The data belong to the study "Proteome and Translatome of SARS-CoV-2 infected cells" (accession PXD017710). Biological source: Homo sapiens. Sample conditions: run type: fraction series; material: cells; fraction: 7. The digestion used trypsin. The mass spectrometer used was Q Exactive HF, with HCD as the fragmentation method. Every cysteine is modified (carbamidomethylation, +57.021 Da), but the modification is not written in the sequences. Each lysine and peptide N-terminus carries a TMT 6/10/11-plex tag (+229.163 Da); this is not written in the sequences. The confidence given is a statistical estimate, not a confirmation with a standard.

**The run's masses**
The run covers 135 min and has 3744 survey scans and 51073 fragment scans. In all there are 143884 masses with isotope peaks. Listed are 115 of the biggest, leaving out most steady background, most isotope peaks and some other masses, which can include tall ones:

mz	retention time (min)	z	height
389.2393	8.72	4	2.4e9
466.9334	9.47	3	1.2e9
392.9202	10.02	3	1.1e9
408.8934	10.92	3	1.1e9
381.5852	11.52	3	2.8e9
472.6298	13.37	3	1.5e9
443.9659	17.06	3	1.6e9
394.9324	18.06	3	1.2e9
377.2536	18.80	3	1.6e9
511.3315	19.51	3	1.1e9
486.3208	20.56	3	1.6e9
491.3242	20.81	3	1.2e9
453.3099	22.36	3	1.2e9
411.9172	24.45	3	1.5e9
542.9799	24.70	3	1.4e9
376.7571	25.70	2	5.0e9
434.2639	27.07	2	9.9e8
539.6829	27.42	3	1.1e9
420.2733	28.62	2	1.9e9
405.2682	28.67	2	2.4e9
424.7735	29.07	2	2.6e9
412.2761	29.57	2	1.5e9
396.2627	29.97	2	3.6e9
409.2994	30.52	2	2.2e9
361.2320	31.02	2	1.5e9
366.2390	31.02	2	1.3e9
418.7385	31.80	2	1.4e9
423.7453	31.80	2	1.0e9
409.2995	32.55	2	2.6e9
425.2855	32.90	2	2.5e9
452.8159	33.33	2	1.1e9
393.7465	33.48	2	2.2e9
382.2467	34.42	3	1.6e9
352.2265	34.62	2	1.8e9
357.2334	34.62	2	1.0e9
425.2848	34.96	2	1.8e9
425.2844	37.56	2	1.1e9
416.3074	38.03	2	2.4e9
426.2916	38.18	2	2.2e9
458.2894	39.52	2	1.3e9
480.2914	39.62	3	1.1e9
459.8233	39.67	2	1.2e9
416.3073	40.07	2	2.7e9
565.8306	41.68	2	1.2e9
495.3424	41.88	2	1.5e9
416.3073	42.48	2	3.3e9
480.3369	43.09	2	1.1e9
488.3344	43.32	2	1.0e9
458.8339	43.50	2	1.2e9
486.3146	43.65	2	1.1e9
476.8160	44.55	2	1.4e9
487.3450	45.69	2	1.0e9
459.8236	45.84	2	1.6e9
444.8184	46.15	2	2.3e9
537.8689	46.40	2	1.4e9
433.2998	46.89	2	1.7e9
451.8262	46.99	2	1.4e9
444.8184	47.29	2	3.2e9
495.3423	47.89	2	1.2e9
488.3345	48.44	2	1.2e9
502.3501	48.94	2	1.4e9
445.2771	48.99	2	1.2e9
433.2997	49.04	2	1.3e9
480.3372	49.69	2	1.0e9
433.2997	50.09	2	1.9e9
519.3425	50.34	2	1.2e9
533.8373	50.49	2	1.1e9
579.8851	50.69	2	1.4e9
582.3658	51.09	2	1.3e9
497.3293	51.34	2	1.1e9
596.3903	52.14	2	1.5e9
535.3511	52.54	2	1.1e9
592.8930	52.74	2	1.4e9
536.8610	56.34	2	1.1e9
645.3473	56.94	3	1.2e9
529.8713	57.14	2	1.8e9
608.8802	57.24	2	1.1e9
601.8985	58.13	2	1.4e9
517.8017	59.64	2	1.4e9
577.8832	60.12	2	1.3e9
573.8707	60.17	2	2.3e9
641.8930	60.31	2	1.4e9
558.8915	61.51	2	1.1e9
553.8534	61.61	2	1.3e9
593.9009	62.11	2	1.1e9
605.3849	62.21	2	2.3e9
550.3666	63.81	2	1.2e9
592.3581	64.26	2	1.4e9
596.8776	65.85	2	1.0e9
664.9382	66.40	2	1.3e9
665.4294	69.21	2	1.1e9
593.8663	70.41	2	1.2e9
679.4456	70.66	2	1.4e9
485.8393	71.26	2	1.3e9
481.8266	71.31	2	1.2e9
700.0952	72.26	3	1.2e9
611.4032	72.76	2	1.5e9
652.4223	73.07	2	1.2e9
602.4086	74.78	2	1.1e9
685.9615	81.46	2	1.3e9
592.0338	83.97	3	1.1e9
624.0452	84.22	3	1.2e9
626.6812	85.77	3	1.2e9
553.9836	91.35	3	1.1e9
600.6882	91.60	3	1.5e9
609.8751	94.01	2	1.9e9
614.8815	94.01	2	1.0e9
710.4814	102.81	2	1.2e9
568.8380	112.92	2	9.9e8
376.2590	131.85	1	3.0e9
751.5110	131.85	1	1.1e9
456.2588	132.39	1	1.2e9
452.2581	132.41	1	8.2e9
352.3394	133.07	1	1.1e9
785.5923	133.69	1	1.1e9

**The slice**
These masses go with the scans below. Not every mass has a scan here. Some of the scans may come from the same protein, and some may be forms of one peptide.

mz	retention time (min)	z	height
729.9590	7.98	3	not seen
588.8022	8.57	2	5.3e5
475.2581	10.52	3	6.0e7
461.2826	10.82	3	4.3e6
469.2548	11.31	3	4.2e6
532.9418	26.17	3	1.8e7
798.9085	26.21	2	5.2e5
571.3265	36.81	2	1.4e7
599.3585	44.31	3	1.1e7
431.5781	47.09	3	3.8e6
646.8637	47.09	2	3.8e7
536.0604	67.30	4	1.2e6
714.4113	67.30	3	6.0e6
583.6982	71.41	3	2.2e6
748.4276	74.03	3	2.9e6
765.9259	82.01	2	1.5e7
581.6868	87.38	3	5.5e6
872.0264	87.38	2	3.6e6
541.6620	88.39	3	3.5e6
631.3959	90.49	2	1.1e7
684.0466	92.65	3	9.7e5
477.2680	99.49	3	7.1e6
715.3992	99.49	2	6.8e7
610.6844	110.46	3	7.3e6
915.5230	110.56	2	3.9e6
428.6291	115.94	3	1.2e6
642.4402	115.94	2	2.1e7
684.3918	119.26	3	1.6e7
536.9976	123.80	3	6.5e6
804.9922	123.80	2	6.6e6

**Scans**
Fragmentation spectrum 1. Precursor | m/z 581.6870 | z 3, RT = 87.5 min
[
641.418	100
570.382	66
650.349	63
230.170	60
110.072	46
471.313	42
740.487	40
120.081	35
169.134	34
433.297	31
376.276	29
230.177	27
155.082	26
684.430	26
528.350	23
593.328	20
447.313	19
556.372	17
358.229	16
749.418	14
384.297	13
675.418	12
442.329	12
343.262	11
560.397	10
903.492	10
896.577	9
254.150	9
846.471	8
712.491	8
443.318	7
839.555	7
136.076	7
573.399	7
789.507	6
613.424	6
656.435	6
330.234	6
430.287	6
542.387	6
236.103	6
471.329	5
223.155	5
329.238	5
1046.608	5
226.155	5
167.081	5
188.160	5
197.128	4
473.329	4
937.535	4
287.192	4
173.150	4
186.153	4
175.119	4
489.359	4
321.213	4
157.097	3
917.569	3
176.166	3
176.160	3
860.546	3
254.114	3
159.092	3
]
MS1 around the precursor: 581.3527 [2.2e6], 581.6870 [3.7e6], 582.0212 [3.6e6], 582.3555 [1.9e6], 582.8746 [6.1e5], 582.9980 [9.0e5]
Best hit: GALVAVVGPVGCGK picked at isotope +1
Match confidence: confident, 99%
Could also be: nothing close
Peak annotations: 376.28 -> y1, 433.30 -> y2, 593.33 -> y3, 650.35 -> y4, 749.42 -> y5, 846.47 -> y6, 903.49 -> y7, 287.19 -> b1, 358.23 -> b2, 471.31 -> b3, 570.38 -> b4, 641.42 -> b5, 740.49 -> b6, 839.56 -> b7, 896.58 -> b8, 330.23 -> a2, 443.32 -> a3, 542.39 -> a4, 613.42 -> a5, 712.49 -> a6, 155.08 -> internal GP, 157.10 -> internal VG, 169.13 -> internal PV-CO, 197.13 -> internal PV, 254.15 -> internal VGP, 230.17 -> tag ion

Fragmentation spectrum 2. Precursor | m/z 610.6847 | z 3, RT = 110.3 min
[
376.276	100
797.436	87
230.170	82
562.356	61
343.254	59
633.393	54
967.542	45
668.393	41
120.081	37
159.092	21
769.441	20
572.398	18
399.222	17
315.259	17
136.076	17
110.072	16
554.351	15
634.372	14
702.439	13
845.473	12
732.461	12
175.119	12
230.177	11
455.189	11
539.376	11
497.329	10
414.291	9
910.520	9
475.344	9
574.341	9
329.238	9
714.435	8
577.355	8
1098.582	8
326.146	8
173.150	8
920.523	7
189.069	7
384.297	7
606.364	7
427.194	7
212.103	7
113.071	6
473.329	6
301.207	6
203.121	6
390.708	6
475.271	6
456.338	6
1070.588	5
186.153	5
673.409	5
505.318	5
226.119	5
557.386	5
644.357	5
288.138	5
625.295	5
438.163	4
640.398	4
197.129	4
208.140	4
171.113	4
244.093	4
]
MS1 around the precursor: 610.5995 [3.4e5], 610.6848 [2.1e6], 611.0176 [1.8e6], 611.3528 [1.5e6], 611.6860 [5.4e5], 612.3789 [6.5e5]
Best hit: LPGGNEIGMVAWK
Match confidence: confident, 99%
Could also be: nothing close
Peak annotations: 376.28 -> y1, 562.36 -> y2, 633.39 -> y3, 732.46 -> y4, 920.52 -> y6, 343.25 -> b1, 497.33 -> b3, 554.35 -> b4, 668.39 -> b5, 797.44 -> b6, 910.52 -> b7, 967.54 -> b8, 1098.58 -> b9, 315.26 -> a1, 640.40 -> a5, 769.44 -> a6, 1070.59 -> a9, 171.11 -> internal IG, 189.07 -> internal GM, 212.10 -> internal PGG, 244.09 -> internal NE, 288.14 -> internal GMV, 326.15 -> internal PGGN, 455.19 -> internal PGGNE, 159.09 -> imm. W, 230.17 -> tag ion

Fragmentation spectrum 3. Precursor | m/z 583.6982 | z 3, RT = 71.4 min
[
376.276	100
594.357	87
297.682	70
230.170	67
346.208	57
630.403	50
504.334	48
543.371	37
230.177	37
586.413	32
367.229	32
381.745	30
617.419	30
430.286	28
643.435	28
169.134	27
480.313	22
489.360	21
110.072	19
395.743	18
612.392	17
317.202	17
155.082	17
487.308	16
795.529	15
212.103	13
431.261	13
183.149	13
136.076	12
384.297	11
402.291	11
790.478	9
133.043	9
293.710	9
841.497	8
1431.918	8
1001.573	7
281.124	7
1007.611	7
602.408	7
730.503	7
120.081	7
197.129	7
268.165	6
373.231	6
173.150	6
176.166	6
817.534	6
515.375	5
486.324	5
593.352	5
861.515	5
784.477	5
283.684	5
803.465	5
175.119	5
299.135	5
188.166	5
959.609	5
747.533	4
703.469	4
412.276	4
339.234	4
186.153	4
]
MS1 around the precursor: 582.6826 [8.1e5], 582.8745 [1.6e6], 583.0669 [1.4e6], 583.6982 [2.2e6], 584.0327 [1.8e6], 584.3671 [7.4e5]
Best hit: HINPVAASLIQK
Match confidence: confident, 99%
Could also be: nothing close
Peak annotations: 376.28 -> y1, 504.33 -> y2, 617.42 -> y3, 730.50 -> y4, 817.53 -> y5, 959.61 -> y7, 367.23 -> b1, 480.31 -> b2, 594.36 -> b3, 297.68 -> b3^2, 346.21 -> b4^2, 790.48 -> b5, 395.74 -> b5^2, 861.52 -> b6, 431.26 -> b6^2, 486.32 -> y2-H2O, 487.31 -> y2-NH3, 1001.57 -> b8-H2O, 339.23 -> a1, 169.13 -> internal PV-CO, 197.13 -> internal PV, 212.10 -> internal NP, 268.17 -> internal PVA, 110.07 -> imm. H, 230.17 -> tag ion

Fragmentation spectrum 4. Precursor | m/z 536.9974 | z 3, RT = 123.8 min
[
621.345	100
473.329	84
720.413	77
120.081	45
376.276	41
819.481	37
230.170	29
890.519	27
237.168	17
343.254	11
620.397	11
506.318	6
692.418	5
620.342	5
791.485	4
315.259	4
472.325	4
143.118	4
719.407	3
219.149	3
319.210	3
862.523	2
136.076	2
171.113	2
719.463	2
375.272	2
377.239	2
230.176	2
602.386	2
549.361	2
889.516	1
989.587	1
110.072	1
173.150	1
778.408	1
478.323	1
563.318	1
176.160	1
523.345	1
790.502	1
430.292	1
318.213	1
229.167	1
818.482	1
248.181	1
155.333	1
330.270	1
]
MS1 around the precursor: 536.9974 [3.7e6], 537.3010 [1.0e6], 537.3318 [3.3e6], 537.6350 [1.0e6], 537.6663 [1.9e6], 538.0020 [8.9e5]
Best hit: LYDVVAVFPK
Match confidence: confident, 99%
Could also be: nothing close
Peak annotations: 376.28 -> y1, 473.33 -> y2, 237.17 -> y2^2, 620.40 -> y3, 719.46 -> y4, 790.50 -> y5, 343.25 -> b1, 506.32 -> b2, 621.35 -> b3, 720.41 -> b4, 819.48 -> b5, 890.52 -> b6, 989.59 -> b7, 602.39 -> y3-H2O, 315.26 -> a1, 478.32 -> a2, 692.42 -> a4, 791.49 -> a5, 862.52 -> a6, 143.12 -> internal VA-CO, 171.11 -> internal VA, 120.08 -> imm. F, 136.08 -> imm. Y, 230.17 -> tag ion

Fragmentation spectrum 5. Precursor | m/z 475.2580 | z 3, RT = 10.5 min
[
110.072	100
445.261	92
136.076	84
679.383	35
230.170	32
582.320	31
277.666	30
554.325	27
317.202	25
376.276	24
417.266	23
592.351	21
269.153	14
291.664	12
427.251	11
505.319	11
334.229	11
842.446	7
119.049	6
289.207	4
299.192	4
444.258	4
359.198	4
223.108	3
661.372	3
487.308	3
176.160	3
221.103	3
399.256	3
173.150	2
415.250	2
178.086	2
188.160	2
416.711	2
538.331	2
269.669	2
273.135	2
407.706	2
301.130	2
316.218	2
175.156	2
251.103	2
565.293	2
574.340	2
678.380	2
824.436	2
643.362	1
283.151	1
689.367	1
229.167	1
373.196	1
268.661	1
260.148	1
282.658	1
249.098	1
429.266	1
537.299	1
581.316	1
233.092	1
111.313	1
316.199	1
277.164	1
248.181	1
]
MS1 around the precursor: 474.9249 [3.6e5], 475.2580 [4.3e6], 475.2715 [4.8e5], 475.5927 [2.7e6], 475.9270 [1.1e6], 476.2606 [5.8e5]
Best hit: SQHYSSEK
Match confidence: confident, 99%
Could also be: nothing close
Peak annotations: 376.28 -> y1, 505.32 -> y2, 592.35 -> y3, 679.38 -> y4, 842.45 -> y5, 317.20 -> b1, 445.26 -> b2, 582.32 -> b3, 291.66 -> b3^2, 373.20 -> b4^2, 416.71 -> b5^2, 487.31 -> y2-H2O, 574.34 -> y3-H2O, 661.37 -> y4-H2O, 824.44 -> y5-H2O, 427.25 -> b2-H2O, 565.29 -> b3-NH3, 282.66 -> b3-H2O^2, 283.15 -> b3-NH3^2, 407.71 -> b5-H2O^2, 289.21 -> a1, 417.27 -> a2, 554.33 -> a3, 223.11 -> internal YS-CO, 233.09 -> internal YS-H2O, 251.10 -> internal YS, 273.14 -> internal HY-CO, 301.13 -> internal HY, 110.07 -> imm. H, 136.08 -> imm. Y, 230.17 -> tag ion

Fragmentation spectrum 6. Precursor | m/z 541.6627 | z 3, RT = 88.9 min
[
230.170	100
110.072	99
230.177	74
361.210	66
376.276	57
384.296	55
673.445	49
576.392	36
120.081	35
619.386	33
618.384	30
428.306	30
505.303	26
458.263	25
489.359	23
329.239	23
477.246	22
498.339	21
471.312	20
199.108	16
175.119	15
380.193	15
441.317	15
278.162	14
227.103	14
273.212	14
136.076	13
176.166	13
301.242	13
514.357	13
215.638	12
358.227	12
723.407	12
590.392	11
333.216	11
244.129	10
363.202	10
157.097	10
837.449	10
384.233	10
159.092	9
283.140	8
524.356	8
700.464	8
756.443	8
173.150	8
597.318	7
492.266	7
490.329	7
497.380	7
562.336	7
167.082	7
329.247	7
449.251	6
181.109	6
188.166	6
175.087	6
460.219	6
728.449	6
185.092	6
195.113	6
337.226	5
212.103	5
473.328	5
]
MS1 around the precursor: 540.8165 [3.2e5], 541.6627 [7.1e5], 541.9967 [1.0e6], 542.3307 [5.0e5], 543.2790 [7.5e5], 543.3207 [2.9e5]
Best hit: MPPPANLPSLK
Match confidence: confident, 99%
Could also be: nothing close
Peak annotations: 376.28 -> y1, 489.36 -> y2, 576.39 -> y3, 673.45 -> y4, 337.23 -> y4^2, 361.21 -> b1, 458.26 -> b2, 723.41 -> b5, 837.45 -> b6, 333.22 -> a1, 283.14 -> internal PAN, 363.20 -> internal PPPA, 380.19 -> internal PPAN, 477.25 -> internal PPPAN, 230.17 -> tag ion

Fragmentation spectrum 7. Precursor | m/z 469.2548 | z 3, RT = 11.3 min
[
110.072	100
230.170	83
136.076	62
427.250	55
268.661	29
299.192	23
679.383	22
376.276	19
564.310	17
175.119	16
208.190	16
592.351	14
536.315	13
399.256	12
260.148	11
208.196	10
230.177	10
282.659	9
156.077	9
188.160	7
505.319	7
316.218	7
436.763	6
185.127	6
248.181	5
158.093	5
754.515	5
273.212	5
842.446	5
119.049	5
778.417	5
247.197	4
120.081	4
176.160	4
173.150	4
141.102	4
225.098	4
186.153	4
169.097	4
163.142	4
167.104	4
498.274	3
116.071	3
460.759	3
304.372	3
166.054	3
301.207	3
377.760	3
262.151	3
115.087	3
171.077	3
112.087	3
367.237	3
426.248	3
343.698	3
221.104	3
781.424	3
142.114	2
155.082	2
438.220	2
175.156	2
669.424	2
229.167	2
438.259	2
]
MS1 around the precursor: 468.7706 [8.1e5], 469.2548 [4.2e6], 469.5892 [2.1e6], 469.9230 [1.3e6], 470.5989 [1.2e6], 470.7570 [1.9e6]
Compared with scan 5, this peptide measures about 18.01 Da lighter. Shared peaks include that scan's y1, y2, y3, y4 and y5. Moved by the same mass, divided by the ion's charge: scan 5's b1 to 299.19, b2 to 427.25, b3 to 564.31, b3^2 to 282.66.
Best hit: S[Dehydrated]QHYSSEK
Match confidence: probable, 90%
Could also be: nothing close
Peak annotations: 376.28 -> y1, 505.32 -> y2, 592.35 -> y3, 679.38 -> y4, 842.45 -> y5, 299.19 -> b1, 427.25 -> b2, 564.31 -> b3, 282.66 -> b3^2, 399.26 -> a2, 536.32 -> a3, 110.07 -> imm. H, 136.08 -> imm. Y, 230.17 -> tag ion

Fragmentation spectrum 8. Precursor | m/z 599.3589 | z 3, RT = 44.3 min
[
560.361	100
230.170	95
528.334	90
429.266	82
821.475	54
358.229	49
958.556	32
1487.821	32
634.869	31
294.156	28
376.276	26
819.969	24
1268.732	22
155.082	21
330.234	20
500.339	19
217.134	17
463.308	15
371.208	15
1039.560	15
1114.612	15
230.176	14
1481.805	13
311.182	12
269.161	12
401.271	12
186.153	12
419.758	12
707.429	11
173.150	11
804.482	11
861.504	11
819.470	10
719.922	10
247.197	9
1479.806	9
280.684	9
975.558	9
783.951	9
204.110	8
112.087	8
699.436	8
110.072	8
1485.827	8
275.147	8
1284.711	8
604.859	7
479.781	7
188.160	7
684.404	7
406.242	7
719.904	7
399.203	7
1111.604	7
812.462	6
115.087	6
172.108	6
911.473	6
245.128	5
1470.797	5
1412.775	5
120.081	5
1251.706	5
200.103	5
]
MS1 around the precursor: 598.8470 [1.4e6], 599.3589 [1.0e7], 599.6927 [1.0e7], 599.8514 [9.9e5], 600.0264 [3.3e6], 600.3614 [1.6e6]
Best hit: QAVPGRPGPFPSK
Match confidence: confident, 99%
Could also be: nothing close
Peak annotations: 376.28 -> y1, 463.31 -> y2, 560.36 -> y3, 280.68 -> y3^2, 707.43 -> y4, 804.48 -> y5, 861.50 -> y6, 958.56 -> y7, 479.78 -> y7^2, 1268.73 -> y10, 634.87 -> y10^2, 684.40 -> y11^2, 719.92 -> y12^2, 358.23 -> b1, 429.27 -> b2, 528.33 -> b3, 419.76 -> b6^2, 1251.71 -> y10-NH3, 821.48 -> b6-NH3, 975.56 -> b8-NH3, 330.23 -> a1, 401.27 -> a2, 500.34 -> a3, 155.08 -> internal PG, 217.13 -> internal PF-CO, 245.13 -> internal PF, 311.18 -> internal PGR, 399.20 -> internal PGPF, 112.09 -> imm. R-NH3, 120.08 -> imm. F, 230.17 -> tag ion

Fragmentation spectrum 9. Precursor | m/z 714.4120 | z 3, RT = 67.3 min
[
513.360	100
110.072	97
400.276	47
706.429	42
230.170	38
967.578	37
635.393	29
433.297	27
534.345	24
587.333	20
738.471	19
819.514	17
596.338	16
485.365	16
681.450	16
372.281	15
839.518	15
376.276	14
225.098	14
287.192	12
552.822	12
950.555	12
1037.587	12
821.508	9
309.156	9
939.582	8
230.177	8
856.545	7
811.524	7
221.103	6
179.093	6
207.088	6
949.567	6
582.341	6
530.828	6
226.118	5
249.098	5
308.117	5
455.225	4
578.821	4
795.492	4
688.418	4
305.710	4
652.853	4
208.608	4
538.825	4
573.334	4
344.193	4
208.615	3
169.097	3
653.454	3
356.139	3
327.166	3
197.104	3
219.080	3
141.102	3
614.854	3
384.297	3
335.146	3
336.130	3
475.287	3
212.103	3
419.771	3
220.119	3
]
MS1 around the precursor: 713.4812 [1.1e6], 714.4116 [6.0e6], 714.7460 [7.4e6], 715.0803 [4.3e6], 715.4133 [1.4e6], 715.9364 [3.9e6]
Best hit: GLIPAGTQHSMIATTGK
Match confidence: confident, 99%
Could also be: nothing close
Peak annotations: 376.28 -> y1, 433.30 -> y2, 534.35 -> y3, 635.39 -> y4, 706.43 -> y5, 819.51 -> y6, 950.56 -> y7, 1037.59 -> y8, 287.19 -> b1, 400.28 -> b2, 513.36 -> b3, 681.45 -> b5, 738.47 -> b6, 839.52 -> b7, 967.58 -> b8, 552.82 -> b9^2, 596.34 -> b10^2, 688.42 -> y5-H2O, 578.82 -> y9-H2O^2, 821.51 -> b7-H2O, 949.57 -> b8-H2O, 587.33 -> b10-H2O^2, 652.85 -> b11-H2O^2, 372.28 -> a2, 485.37 -> a3, 653.45 -> a5, 811.52 -> a7, 939.58 -> a8, 141.10 -> internal PA-CO, 169.10 -> internal PA, 197.10 -> internal HS-CO, 207.09 -> internal HS-H2O, 219.08 -> internal SM, 225.10 -> internal HS, 226.12 -> internal PAG, 327.17 -> internal PAGT, 356.14 -> internal HSM, 455.23 -> internal PAGTQ, 110.07 -> imm. H, 230.17 -> tag ion

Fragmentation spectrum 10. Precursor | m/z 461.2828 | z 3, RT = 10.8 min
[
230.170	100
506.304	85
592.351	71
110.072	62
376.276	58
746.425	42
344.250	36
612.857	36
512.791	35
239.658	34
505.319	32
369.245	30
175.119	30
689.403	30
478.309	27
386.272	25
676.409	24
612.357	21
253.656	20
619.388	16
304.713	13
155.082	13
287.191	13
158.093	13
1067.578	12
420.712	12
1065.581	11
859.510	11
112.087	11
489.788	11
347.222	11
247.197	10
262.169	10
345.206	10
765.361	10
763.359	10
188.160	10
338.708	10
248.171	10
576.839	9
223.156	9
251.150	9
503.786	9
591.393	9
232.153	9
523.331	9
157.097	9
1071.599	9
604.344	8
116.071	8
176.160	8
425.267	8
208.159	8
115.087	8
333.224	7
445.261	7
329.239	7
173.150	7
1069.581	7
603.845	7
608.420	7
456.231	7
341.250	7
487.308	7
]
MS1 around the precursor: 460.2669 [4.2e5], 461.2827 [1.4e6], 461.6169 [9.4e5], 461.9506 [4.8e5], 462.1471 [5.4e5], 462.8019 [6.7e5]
Best hit: RHLGPSEK
Match confidence: confident, 99%
Could also be: nothing close
Peak annotations: 376.28 -> y1, 505.32 -> y2, 592.35 -> y3, 689.40 -> y4, 345.21 -> y4^2, 746.43 -> y5, 859.51 -> y6, 386.27 -> b1, 523.33 -> b2, 262.17 -> b2^2, 347.22 -> b4^2, 503.79 -> b7^2, 487.31 -> y2-H2O, 506.30 -> b2-NH3, 253.66 -> b2-NH3^2, 619.39 -> b3-NH3, 676.41 -> b4-NH3, 338.71 -> b4-NH3^2, 608.42 -> a3, 155.08 -> internal GP, 223.16 -> internal HL-CO, 251.15 -> internal HL, 110.07 -> imm. H, 112.09 -> imm. R-NH3, 230.17 -> tag ion

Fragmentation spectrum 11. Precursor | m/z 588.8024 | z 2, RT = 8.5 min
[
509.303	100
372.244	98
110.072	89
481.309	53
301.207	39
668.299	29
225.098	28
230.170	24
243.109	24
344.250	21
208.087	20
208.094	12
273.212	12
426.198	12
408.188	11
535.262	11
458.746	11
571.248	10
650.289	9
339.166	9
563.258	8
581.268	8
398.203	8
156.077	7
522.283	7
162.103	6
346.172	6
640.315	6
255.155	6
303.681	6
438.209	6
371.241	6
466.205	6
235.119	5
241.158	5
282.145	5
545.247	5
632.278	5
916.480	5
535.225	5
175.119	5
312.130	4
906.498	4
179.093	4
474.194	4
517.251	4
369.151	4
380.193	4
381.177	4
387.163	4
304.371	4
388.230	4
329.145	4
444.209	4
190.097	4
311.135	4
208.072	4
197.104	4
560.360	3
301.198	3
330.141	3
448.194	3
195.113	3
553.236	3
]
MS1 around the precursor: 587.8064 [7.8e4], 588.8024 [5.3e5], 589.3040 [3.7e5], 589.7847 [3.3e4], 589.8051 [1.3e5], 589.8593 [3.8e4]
Best hit: AAHPPSGSHS
Match confidence: confident, 99%
Could also be: nothing close
Peak annotations: 243.11 -> y2, 330.14 -> y3, 387.16 -> y4, 474.19 -> y5, 571.25 -> y6, 668.30 -> y7, 301.21 -> b1, 372.24 -> b2, 509.30 -> b3, 225.10 -> y2-H2O, 312.13 -> y3-H2O, 369.15 -> y4-H2O, 553.24 -> y6-H2O, 650.29 -> y7-H2O, 916.48 -> b8-H2O, 458.75 -> b8-H2O^2, 273.21 -> a1, 344.25 -> a2, 481.31 -> a3, 195.11 -> internal PP, 235.12 -> internal HP, 282.15 -> internal PPS, 329.15 -> internal PSGS, 339.17 -> internal PPSG, 426.20 -> internal PPSGS, 466.21 -> internal PSGSH, 563.26 -> internal PPSGSH, 110.07 -> imm. H, 230.17 -> tag ion

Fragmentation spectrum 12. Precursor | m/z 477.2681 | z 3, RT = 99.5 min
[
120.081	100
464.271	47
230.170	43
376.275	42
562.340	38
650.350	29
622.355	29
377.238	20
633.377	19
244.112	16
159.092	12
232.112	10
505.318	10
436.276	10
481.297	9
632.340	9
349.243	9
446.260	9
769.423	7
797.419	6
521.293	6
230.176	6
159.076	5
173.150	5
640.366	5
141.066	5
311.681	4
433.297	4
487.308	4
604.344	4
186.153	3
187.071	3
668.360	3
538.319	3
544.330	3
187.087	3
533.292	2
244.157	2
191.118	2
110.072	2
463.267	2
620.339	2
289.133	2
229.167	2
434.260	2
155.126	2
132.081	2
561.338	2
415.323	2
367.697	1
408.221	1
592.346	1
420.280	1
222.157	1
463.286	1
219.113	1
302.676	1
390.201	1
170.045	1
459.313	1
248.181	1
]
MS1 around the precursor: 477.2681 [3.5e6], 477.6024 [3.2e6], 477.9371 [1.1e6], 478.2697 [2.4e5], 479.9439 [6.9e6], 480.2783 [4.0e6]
Best hit: FSWFAGEK
Match confidence: confident, 99%
Could also be: nothing close
Peak annotations: 376.28 -> y1, 505.32 -> y2, 562.34 -> y3, 633.38 -> y4, 377.24 -> b1, 464.27 -> b2, 650.35 -> b3, 797.42 -> b4, 487.31 -> y2-H2O, 244.16 -> y2-H2O^2, 544.33 -> y3-H2O, 446.26 -> b2-H2O, 632.34 -> b3-H2O, 349.24 -> a1, 436.28 -> a2, 622.36 -> a3, 769.42 -> a4, 159.08 -> internal GE-CO, 187.07 -> internal GE, 191.12 -> internal FA-CO, 219.11 -> internal FA, 120.08 -> imm. F, 159.09 -> imm. W, 230.17 -> tag ion

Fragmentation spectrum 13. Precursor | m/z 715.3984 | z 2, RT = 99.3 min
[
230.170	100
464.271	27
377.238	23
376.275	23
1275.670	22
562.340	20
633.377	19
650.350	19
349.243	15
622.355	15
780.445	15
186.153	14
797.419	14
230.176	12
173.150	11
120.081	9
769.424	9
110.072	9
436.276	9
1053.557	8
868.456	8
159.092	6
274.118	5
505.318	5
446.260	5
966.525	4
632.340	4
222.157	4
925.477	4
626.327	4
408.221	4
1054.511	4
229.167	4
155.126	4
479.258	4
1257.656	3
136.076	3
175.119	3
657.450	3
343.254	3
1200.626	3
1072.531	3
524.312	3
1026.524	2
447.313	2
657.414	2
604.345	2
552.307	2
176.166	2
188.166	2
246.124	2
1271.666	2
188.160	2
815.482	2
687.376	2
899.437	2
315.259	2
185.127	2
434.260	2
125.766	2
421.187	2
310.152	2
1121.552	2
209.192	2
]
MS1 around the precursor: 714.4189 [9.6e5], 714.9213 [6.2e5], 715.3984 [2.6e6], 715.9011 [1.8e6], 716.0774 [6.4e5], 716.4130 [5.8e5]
Same neutral mass as scan 12, at another charge and at about the same time. The peaks in common include that scan's b1, b2, b3, b4, y1, y2, y3 and y4.
Best hit: FSWFAGEK
Match confidence: confident, 99%
Could also be: nothing close
Peak annotations: 376.28 -> y1, 505.32 -> y2, 562.34 -> y3, 633.38 -> y4, 780.45 -> y5, 966.53 -> y6, 1053.56 -> y7, 377.24 -> b1, 464.27 -> b2, 650.35 -> b3, 797.42 -> b4, 868.46 -> b5, 925.48 -> b6, 1054.51 -> b7, 446.26 -> b2-H2O, 632.34 -> b3-H2O, 349.24 -> a1, 436.28 -> a2, 622.36 -> a3, 769.42 -> a4, 1026.52 -> a7, 246.12 -> internal SW-CO, 274.12 -> internal SW, 421.19 -> internal SWF, 120.08 -> imm. F, 159.09 -> imm. W, 230.17 -> tag ion

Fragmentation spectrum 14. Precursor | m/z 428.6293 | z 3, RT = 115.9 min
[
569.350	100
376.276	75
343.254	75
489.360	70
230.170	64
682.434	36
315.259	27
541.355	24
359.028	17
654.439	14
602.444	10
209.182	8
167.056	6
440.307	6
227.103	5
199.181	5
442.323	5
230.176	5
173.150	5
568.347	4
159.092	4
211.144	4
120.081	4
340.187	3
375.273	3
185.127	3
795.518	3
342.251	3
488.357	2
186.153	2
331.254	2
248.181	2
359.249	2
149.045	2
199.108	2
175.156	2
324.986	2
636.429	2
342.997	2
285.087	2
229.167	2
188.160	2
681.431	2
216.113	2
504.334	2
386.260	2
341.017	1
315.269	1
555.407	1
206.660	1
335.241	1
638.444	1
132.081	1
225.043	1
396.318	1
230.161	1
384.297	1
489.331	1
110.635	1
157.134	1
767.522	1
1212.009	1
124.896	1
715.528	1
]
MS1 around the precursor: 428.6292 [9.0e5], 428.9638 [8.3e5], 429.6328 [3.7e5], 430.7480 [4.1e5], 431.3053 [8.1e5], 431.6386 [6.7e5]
Best hit: LPELLLK
Match confidence: probable, 95%
Could also be: nothing close
Peak annotations: 376.28 -> y1, 489.36 -> y2, 602.44 -> y3, 715.53 -> y4, 343.25 -> b1, 440.31 -> b2, 569.35 -> b3, 682.43 -> b4, 795.52 -> b5, 359.25 -> y1-NH3, 315.26 -> a1, 541.36 -> a3, 654.44 -> a4, 767.52 -> a5, 199.11 -> internal PE-CO, 227.10 -> internal PE, 340.19 -> internal PEL, 230.17 -> tag ion

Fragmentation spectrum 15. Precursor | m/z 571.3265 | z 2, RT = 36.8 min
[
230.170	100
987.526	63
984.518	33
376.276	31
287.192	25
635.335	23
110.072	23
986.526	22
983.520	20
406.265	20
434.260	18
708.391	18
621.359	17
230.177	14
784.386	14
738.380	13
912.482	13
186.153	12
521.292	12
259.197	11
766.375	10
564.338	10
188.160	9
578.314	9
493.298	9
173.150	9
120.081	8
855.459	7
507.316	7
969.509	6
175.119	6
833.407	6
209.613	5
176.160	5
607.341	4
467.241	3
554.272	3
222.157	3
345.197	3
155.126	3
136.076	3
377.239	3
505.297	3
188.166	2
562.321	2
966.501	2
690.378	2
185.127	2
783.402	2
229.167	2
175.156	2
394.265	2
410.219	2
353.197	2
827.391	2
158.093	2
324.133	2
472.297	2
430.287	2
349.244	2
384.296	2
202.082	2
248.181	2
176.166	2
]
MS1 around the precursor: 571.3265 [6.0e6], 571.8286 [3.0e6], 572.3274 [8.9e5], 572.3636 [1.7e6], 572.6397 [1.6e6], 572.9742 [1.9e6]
Best hit: GFSGGMK
Match confidence: confident, 99%
Could also be: nothing close
Peak annotations: 376.28 -> y1, 507.32 -> y2, 564.34 -> y3, 621.36 -> y4, 708.39 -> y5, 855.46 -> y6, 287.19 -> b1, 434.26 -> b2, 521.29 -> b3, 578.31 -> b4, 635.34 -> b5, 766.38 -> b6, 690.38 -> y5-H2O, 259.20 -> a1, 406.27 -> a2, 493.30 -> a3, 607.34 -> a5, 738.38 -> a6, 562.32 -> p-H2O^2, 202.08 -> internal SGG, 120.08 -> imm. F, 230.17 -> tag ion

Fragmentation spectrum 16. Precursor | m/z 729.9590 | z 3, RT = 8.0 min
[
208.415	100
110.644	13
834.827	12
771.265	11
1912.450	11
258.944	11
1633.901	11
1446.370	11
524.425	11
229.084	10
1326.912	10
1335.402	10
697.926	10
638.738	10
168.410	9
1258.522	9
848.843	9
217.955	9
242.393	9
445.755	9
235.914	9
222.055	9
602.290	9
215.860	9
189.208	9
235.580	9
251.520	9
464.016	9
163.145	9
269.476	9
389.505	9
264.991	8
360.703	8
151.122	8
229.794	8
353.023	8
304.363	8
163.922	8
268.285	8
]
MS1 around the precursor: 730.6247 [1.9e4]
Best hit: no confident match

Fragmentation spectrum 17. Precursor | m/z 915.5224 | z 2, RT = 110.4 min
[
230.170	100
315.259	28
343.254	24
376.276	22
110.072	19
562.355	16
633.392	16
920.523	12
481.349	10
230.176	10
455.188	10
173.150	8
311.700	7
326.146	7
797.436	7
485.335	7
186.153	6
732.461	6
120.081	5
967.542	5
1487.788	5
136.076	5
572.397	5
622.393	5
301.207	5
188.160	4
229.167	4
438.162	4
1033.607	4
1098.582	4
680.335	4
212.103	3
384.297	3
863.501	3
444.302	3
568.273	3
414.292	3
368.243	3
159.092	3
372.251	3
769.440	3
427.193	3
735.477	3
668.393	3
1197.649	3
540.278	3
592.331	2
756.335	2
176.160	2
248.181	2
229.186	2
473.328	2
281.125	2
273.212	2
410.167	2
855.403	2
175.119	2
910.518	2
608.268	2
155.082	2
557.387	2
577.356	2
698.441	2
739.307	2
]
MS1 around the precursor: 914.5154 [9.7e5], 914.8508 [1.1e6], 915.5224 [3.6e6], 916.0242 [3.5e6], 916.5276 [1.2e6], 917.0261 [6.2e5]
The same neutral mass as scan 2, at another charge and at about the same time. Recurring here: scan 2's b7, b8, b9, y1, y2, y3, y4 and y6.
Best hit: LPGGNEIGMVAWK
Match confidence: confident, 99%
Could also be: nothing close
Peak annotations: 376.28 -> y1, 562.36 -> y2, 633.39 -> y3, 732.46 -> y4, 863.50 -> y5, 920.52 -> y6, 1033.61 -> y7, 1487.79 -> y12, 343.25 -> b1, 668.39 -> b5, 797.44 -> b6, 910.52 -> b7, 967.54 -> b8, 1098.58 -> b9, 1197.65 -> b10, 315.26 -> a1, 769.44 -> a6, 212.10 -> internal PGG, 326.15 -> internal PGGN, 455.19 -> internal PGGNE, 568.27 -> internal PGGNEI, 159.09 -> imm. W, 230.17 -> tag ion

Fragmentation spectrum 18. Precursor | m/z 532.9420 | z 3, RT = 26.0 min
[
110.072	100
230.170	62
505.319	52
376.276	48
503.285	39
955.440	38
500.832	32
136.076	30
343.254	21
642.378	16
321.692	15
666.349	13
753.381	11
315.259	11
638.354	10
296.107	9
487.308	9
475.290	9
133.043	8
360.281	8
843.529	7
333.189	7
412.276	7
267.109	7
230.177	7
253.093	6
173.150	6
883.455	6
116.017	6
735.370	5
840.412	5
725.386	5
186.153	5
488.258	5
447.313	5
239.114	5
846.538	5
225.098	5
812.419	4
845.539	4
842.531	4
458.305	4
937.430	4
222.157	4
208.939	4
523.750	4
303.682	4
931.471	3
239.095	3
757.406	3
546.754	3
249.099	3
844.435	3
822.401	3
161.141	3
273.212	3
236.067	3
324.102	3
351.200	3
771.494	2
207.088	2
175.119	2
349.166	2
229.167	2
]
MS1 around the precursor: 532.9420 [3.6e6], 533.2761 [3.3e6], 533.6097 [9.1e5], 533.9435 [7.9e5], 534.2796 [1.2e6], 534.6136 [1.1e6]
Best hit: LCYSSDHEK
Match confidence: confident, 99%
Could also be: nothing close
Peak annotations: 376.28 -> y1, 505.32 -> y2, 642.38 -> y3, 321.69 -> y3^2, 757.41 -> y4, 844.44 -> y5, 931.47 -> y6, 343.25 -> b1, 503.29 -> b2, 666.35 -> b3, 753.38 -> b4, 840.41 -> b5, 955.44 -> b6, 546.75 -> b7^2, 487.31 -> y2-H2O, 735.37 -> b4-H2O, 822.40 -> b5-H2O, 937.43 -> b6-H2O, 315.26 -> a1, 475.29 -> a2, 638.35 -> a3, 725.39 -> a4, 812.42 -> a5, 225.10 -> internal DH-CO, 239.11 -> internal HE-CO, 249.10 -> internal HE-H2O, 253.09 -> internal DH, 267.11 -> internal HE, 296.11 -> internal CY-CO, 324.10 -> internal CY, 110.07 -> imm. H, 133.04 -> imm. C(cam), 136.08 -> imm. Y, 230.17 -> tag ion

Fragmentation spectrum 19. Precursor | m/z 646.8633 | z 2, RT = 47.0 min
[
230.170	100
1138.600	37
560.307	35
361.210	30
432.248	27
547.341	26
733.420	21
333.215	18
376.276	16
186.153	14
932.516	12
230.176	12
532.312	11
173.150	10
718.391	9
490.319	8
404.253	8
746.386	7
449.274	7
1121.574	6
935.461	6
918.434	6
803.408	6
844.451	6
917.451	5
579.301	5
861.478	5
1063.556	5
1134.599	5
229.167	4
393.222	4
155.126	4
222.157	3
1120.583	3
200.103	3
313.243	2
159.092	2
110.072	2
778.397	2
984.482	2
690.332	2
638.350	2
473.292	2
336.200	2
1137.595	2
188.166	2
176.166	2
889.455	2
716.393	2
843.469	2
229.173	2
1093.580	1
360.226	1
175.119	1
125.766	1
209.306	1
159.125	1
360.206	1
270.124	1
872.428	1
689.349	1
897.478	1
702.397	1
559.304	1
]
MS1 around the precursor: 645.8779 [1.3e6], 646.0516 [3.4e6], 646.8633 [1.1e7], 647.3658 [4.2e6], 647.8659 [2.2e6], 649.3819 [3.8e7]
Best hit: MAQWGNK
Match confidence: confident, 99%
Could also be: nothing close
Peak annotations: 376.28 -> y1, 490.32 -> y2, 547.34 -> y3, 733.42 -> y4, 861.48 -> y5, 932.52 -> y6, 361.21 -> b1, 432.25 -> b2, 560.31 -> b3, 746.39 -> b4, 803.41 -> b5, 917.45 -> b6, 473.29 -> y2-NH3, 716.39 -> y4-NH3, 844.45 -> y5-NH3, 333.22 -> a1, 404.25 -> a2, 532.31 -> a3, 718.39 -> a4, 889.46 -> a6, 638.35 -> p-NH3^2, 200.10 -> internal AQ, 159.09 -> imm. W, 230.17 -> tag ion

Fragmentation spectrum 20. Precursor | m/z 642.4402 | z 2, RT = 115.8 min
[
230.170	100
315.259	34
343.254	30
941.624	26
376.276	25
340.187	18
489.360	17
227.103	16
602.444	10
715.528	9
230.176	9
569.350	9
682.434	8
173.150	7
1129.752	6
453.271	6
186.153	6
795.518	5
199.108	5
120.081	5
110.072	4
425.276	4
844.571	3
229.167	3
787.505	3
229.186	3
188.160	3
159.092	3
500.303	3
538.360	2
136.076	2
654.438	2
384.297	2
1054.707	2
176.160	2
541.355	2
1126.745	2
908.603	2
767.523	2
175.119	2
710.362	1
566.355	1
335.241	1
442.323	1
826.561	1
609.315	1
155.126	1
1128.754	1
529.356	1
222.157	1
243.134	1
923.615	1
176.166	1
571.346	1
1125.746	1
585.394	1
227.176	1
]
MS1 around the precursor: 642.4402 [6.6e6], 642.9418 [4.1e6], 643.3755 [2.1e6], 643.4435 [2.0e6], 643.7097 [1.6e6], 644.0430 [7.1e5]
The same neutral mass as scan 14, at another charge and at about the same time. The peaks in common include that scan's b1, b3, b4, b5, y1, y2, y3 and y4.
Best hit: LPELLLK
Match confidence: probable, 95%
Could also be: nothing close
Peak annotations: 376.28 -> y1, 489.36 -> y2, 602.44 -> y3, 715.53 -> y4, 844.57 -> y5, 941.62 -> y6, 343.25 -> b1, 569.35 -> b3, 682.43 -> b4, 795.52 -> b5, 908.60 -> b6, 826.56 -> y5-H2O, 923.62 -> y6-H2O, 315.26 -> a1, 541.36 -> a3, 654.44 -> a4, 767.52 -> a5, 199.11 -> internal PE-CO, 227.10 -> internal PE, 227.18 -> internal LL, 243.13 -> internal EL, 340.19 -> internal PEL, 453.27 -> internal PELL, 566.36 -> internal PELLL, 230.17 -> tag ion

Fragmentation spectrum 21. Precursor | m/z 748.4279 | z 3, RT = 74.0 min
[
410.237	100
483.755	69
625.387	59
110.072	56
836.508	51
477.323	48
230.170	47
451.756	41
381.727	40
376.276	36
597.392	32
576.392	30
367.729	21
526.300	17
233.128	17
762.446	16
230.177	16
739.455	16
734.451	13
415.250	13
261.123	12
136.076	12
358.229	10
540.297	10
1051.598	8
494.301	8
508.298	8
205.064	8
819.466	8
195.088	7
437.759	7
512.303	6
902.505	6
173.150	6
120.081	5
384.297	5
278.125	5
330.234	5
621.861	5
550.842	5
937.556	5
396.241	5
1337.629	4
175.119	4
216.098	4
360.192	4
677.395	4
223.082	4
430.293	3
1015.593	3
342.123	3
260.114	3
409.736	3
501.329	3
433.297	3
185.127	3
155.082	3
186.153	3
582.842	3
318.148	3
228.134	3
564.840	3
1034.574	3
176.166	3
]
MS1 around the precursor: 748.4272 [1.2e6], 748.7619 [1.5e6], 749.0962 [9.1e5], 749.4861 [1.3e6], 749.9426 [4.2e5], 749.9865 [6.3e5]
Best hit: QGPLHGM[Oxidation]LINTPYVTK
Match confidence: confident, 99%
Could also be: nothing close
Peak annotations: 376.28 -> y1, 477.32 -> y2, 576.39 -> y3, 739.46 -> y4, 836.51 -> y5, 937.56 -> y6, 1051.60 -> y7, 526.30 -> y7^2, 582.84 -> y8^2, 358.23 -> b1, 415.25 -> b2, 512.30 -> b3, 625.39 -> b4, 762.45 -> b5, 381.73 -> b5^2, 819.47 -> b6, 410.24 -> b6^2, 483.76 -> b7^2, 540.30 -> b8^2, 1034.57 -> y7-NH3, 902.51 -> b7-CH4SO, 1015.59 -> b8-CH4SO, 330.23 -> a1, 597.39 -> a4, 734.45 -> a5, 155.08 -> internal GP, 195.09 -> internal HG, 205.06 -> internal GM[Oxidation], 216.10 -> internal NT, 228.13 -> internal IN, 233.13 -> internal PY-CO, 261.12 -> internal PY, 318.15 -> internal GM[Oxidation]L, 342.12 -> internal HGM[Oxidation], 360.19 -> internal PYV, 110.07 -> imm. H, 136.08 -> imm. Y, 230.17 -> tag ion

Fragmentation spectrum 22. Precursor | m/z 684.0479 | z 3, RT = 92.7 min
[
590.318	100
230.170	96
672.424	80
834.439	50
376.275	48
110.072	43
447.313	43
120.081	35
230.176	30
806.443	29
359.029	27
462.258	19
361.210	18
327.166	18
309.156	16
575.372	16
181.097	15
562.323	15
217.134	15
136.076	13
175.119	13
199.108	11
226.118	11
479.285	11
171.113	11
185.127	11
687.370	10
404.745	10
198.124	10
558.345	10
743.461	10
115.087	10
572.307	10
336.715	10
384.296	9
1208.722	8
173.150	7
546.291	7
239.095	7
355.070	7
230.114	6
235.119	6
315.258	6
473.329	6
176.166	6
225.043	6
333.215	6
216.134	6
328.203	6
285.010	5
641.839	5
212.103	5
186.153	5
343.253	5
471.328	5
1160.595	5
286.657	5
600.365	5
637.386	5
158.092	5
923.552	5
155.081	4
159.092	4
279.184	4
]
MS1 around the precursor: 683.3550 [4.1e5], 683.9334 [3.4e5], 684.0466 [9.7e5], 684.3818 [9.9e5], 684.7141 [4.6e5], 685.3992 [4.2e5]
Best hit: MTQPFPTQFAPQAK
Match confidence: confident, 99%
Could also be: nothing close
Peak annotations: 376.28 -> y1, 447.31 -> y2, 575.37 -> y3, 672.42 -> y4, 336.72 -> y4^2, 743.46 -> y5, 361.21 -> b1, 462.26 -> b2, 590.32 -> b3, 687.37 -> b4, 834.44 -> b5, 1160.60 -> b8, 558.35 -> y3-NH3, 328.20 -> y4-NH3^2, 572.31 -> b3-H2O, 333.22 -> a1, 562.32 -> a3, 806.44 -> a5, 171.11 -> internal PT-CO, 181.10 -> internal PT-H2O, 198.12 -> internal QP-CO, 199.11 -> internal PT, 212.10 -> internal TQ-H2O, 226.12 -> internal QP, 230.11 -> internal TQ, 309.16 -> internal TQP-H2O, 327.17 -> internal TQP, 120.08 -> imm. F, 230.17 -> tag ion

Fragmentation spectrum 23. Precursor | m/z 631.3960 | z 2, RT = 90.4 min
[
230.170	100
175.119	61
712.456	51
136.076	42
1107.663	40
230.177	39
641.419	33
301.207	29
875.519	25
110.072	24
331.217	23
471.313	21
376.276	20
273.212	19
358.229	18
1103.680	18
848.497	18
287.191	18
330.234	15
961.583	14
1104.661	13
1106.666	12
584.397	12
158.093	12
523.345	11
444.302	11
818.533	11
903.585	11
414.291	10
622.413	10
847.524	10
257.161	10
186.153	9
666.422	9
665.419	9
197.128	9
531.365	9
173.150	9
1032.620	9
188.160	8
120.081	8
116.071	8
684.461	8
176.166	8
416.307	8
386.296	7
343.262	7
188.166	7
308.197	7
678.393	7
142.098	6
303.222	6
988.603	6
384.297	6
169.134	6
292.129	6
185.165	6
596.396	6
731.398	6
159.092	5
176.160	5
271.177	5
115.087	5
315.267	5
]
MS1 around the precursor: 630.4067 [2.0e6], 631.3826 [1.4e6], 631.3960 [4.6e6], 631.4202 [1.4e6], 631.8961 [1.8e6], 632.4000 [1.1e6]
Best hit: AIGIGAYLVR
Match confidence: confident, 99%
Could also be: nothing close
Peak annotations: 175.12 -> y1, 678.39 -> y6, 848.50 -> y8, 961.58 -> y9, 301.21 -> b1, 414.29 -> b2, 471.31 -> b3, 584.40 -> b4, 641.42 -> b5, 712.46 -> b6, 875.52 -> b7, 988.60 -> b8, 158.09 -> y1-NH3, 257.16 -> y2-NH3, 273.21 -> a1, 386.30 -> a2, 684.46 -> a6, 847.52 -> a7, 292.13 -> internal GAY, 136.08 -> imm. Y, 230.17 -> tag ion

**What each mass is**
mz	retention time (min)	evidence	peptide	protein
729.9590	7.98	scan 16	unknown	-
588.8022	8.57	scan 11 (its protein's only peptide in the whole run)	AAHPPSGSHS	CTH (rests on one peptide)
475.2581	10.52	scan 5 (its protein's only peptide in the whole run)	SQHYSSEK	SLC16A1 (rests on one peptide)
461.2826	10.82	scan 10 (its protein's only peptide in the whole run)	RHLGPSEK	ABCC3 (rests on one peptide)
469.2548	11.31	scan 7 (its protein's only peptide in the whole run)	S[Dehydrated]QHYSSEK	SLC16A1 (rests on one peptide)
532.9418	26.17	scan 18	LCYSSDHEK	GSTM3
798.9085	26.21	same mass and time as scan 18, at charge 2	LCYSSDHEK	GSTM3
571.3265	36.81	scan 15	GFSGGMK	ACACA (or a close relative)
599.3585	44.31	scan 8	QAVPGRPGPFPSK	PRRC2C
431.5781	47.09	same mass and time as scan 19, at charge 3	MAQWGNK	GSTM3
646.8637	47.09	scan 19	MAQWGNK	GSTM3
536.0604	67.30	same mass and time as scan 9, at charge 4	GLIPAGTQHSMIATTGK	PRRC2C
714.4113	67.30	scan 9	GLIPAGTQHSMIATTGK	PRRC2C
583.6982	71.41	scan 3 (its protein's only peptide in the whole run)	HINPVAASLIQK	PLK1 (rests on one peptide)
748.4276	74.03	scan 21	QGPLHGM[Oxidation]LINTPYVTK	ACACA
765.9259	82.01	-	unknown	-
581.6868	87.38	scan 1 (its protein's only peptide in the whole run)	GALVAVVGPVGCGK picked at isotope +1	ABCC3 (rests on one peptide)
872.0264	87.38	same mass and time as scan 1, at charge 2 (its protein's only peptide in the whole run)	GALVAVVGPVGCGK picked at isotope +1	ABCC3 (rests on one peptide)
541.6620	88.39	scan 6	MPPPANLPSLK	PRRC2C (or a close relative)
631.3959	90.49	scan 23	AIGIGAYLVR	ACACA (or a close relative)
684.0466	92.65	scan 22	MTQPFPTQFAPQAK	a variant or close relative of PRRC2C
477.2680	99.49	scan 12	FSWFAGEK	GSTM3
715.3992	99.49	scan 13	FSWFAGEK	GSTM3
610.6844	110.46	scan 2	LPGGNEIGMVAWK	ACACA
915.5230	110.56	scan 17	LPGGNEIGMVAWK	ACACA
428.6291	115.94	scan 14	LPELLLK	ACACA (or a close relative)
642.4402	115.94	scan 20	LPELLLK	ACACA (or a close relative)
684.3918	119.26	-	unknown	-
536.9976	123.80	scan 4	LYDVVAVFPK	RPP30
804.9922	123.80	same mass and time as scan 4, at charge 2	LYDVVAVFPK	RPP30

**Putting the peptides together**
- Scans 1 and 10: 2 peptides of ATP-binding cassette sub-family C member 3 (ABCC3, O15438). These scans cover residues 654-667 and 924-931 of its 1527 residues.
- Scans 2, 14, 15, 17, 20, 21 and 23: 5 peptides of Acetyl-CoA carboxylase 1 (ACACA, Q13085). These scans cover residues 218-224, 1565-1580, 1651-1663, 1824-1833 and 2048-2054 of its 2346 residues. 3 of the peptides could also come from a close relative.
- Scans 6, 8, 9 and 22: 4 peptides of Protein PRRC2C (PRRC2C, Q9Y520) or of its close relatives.
- Scans 12, 13, 18 and 19: 3 peptides of Glutathione S-transferase Mu 3 (GSTM3, P21266). These scans cover residues 118-126, 149-156 and 216-222 of its 225 residues.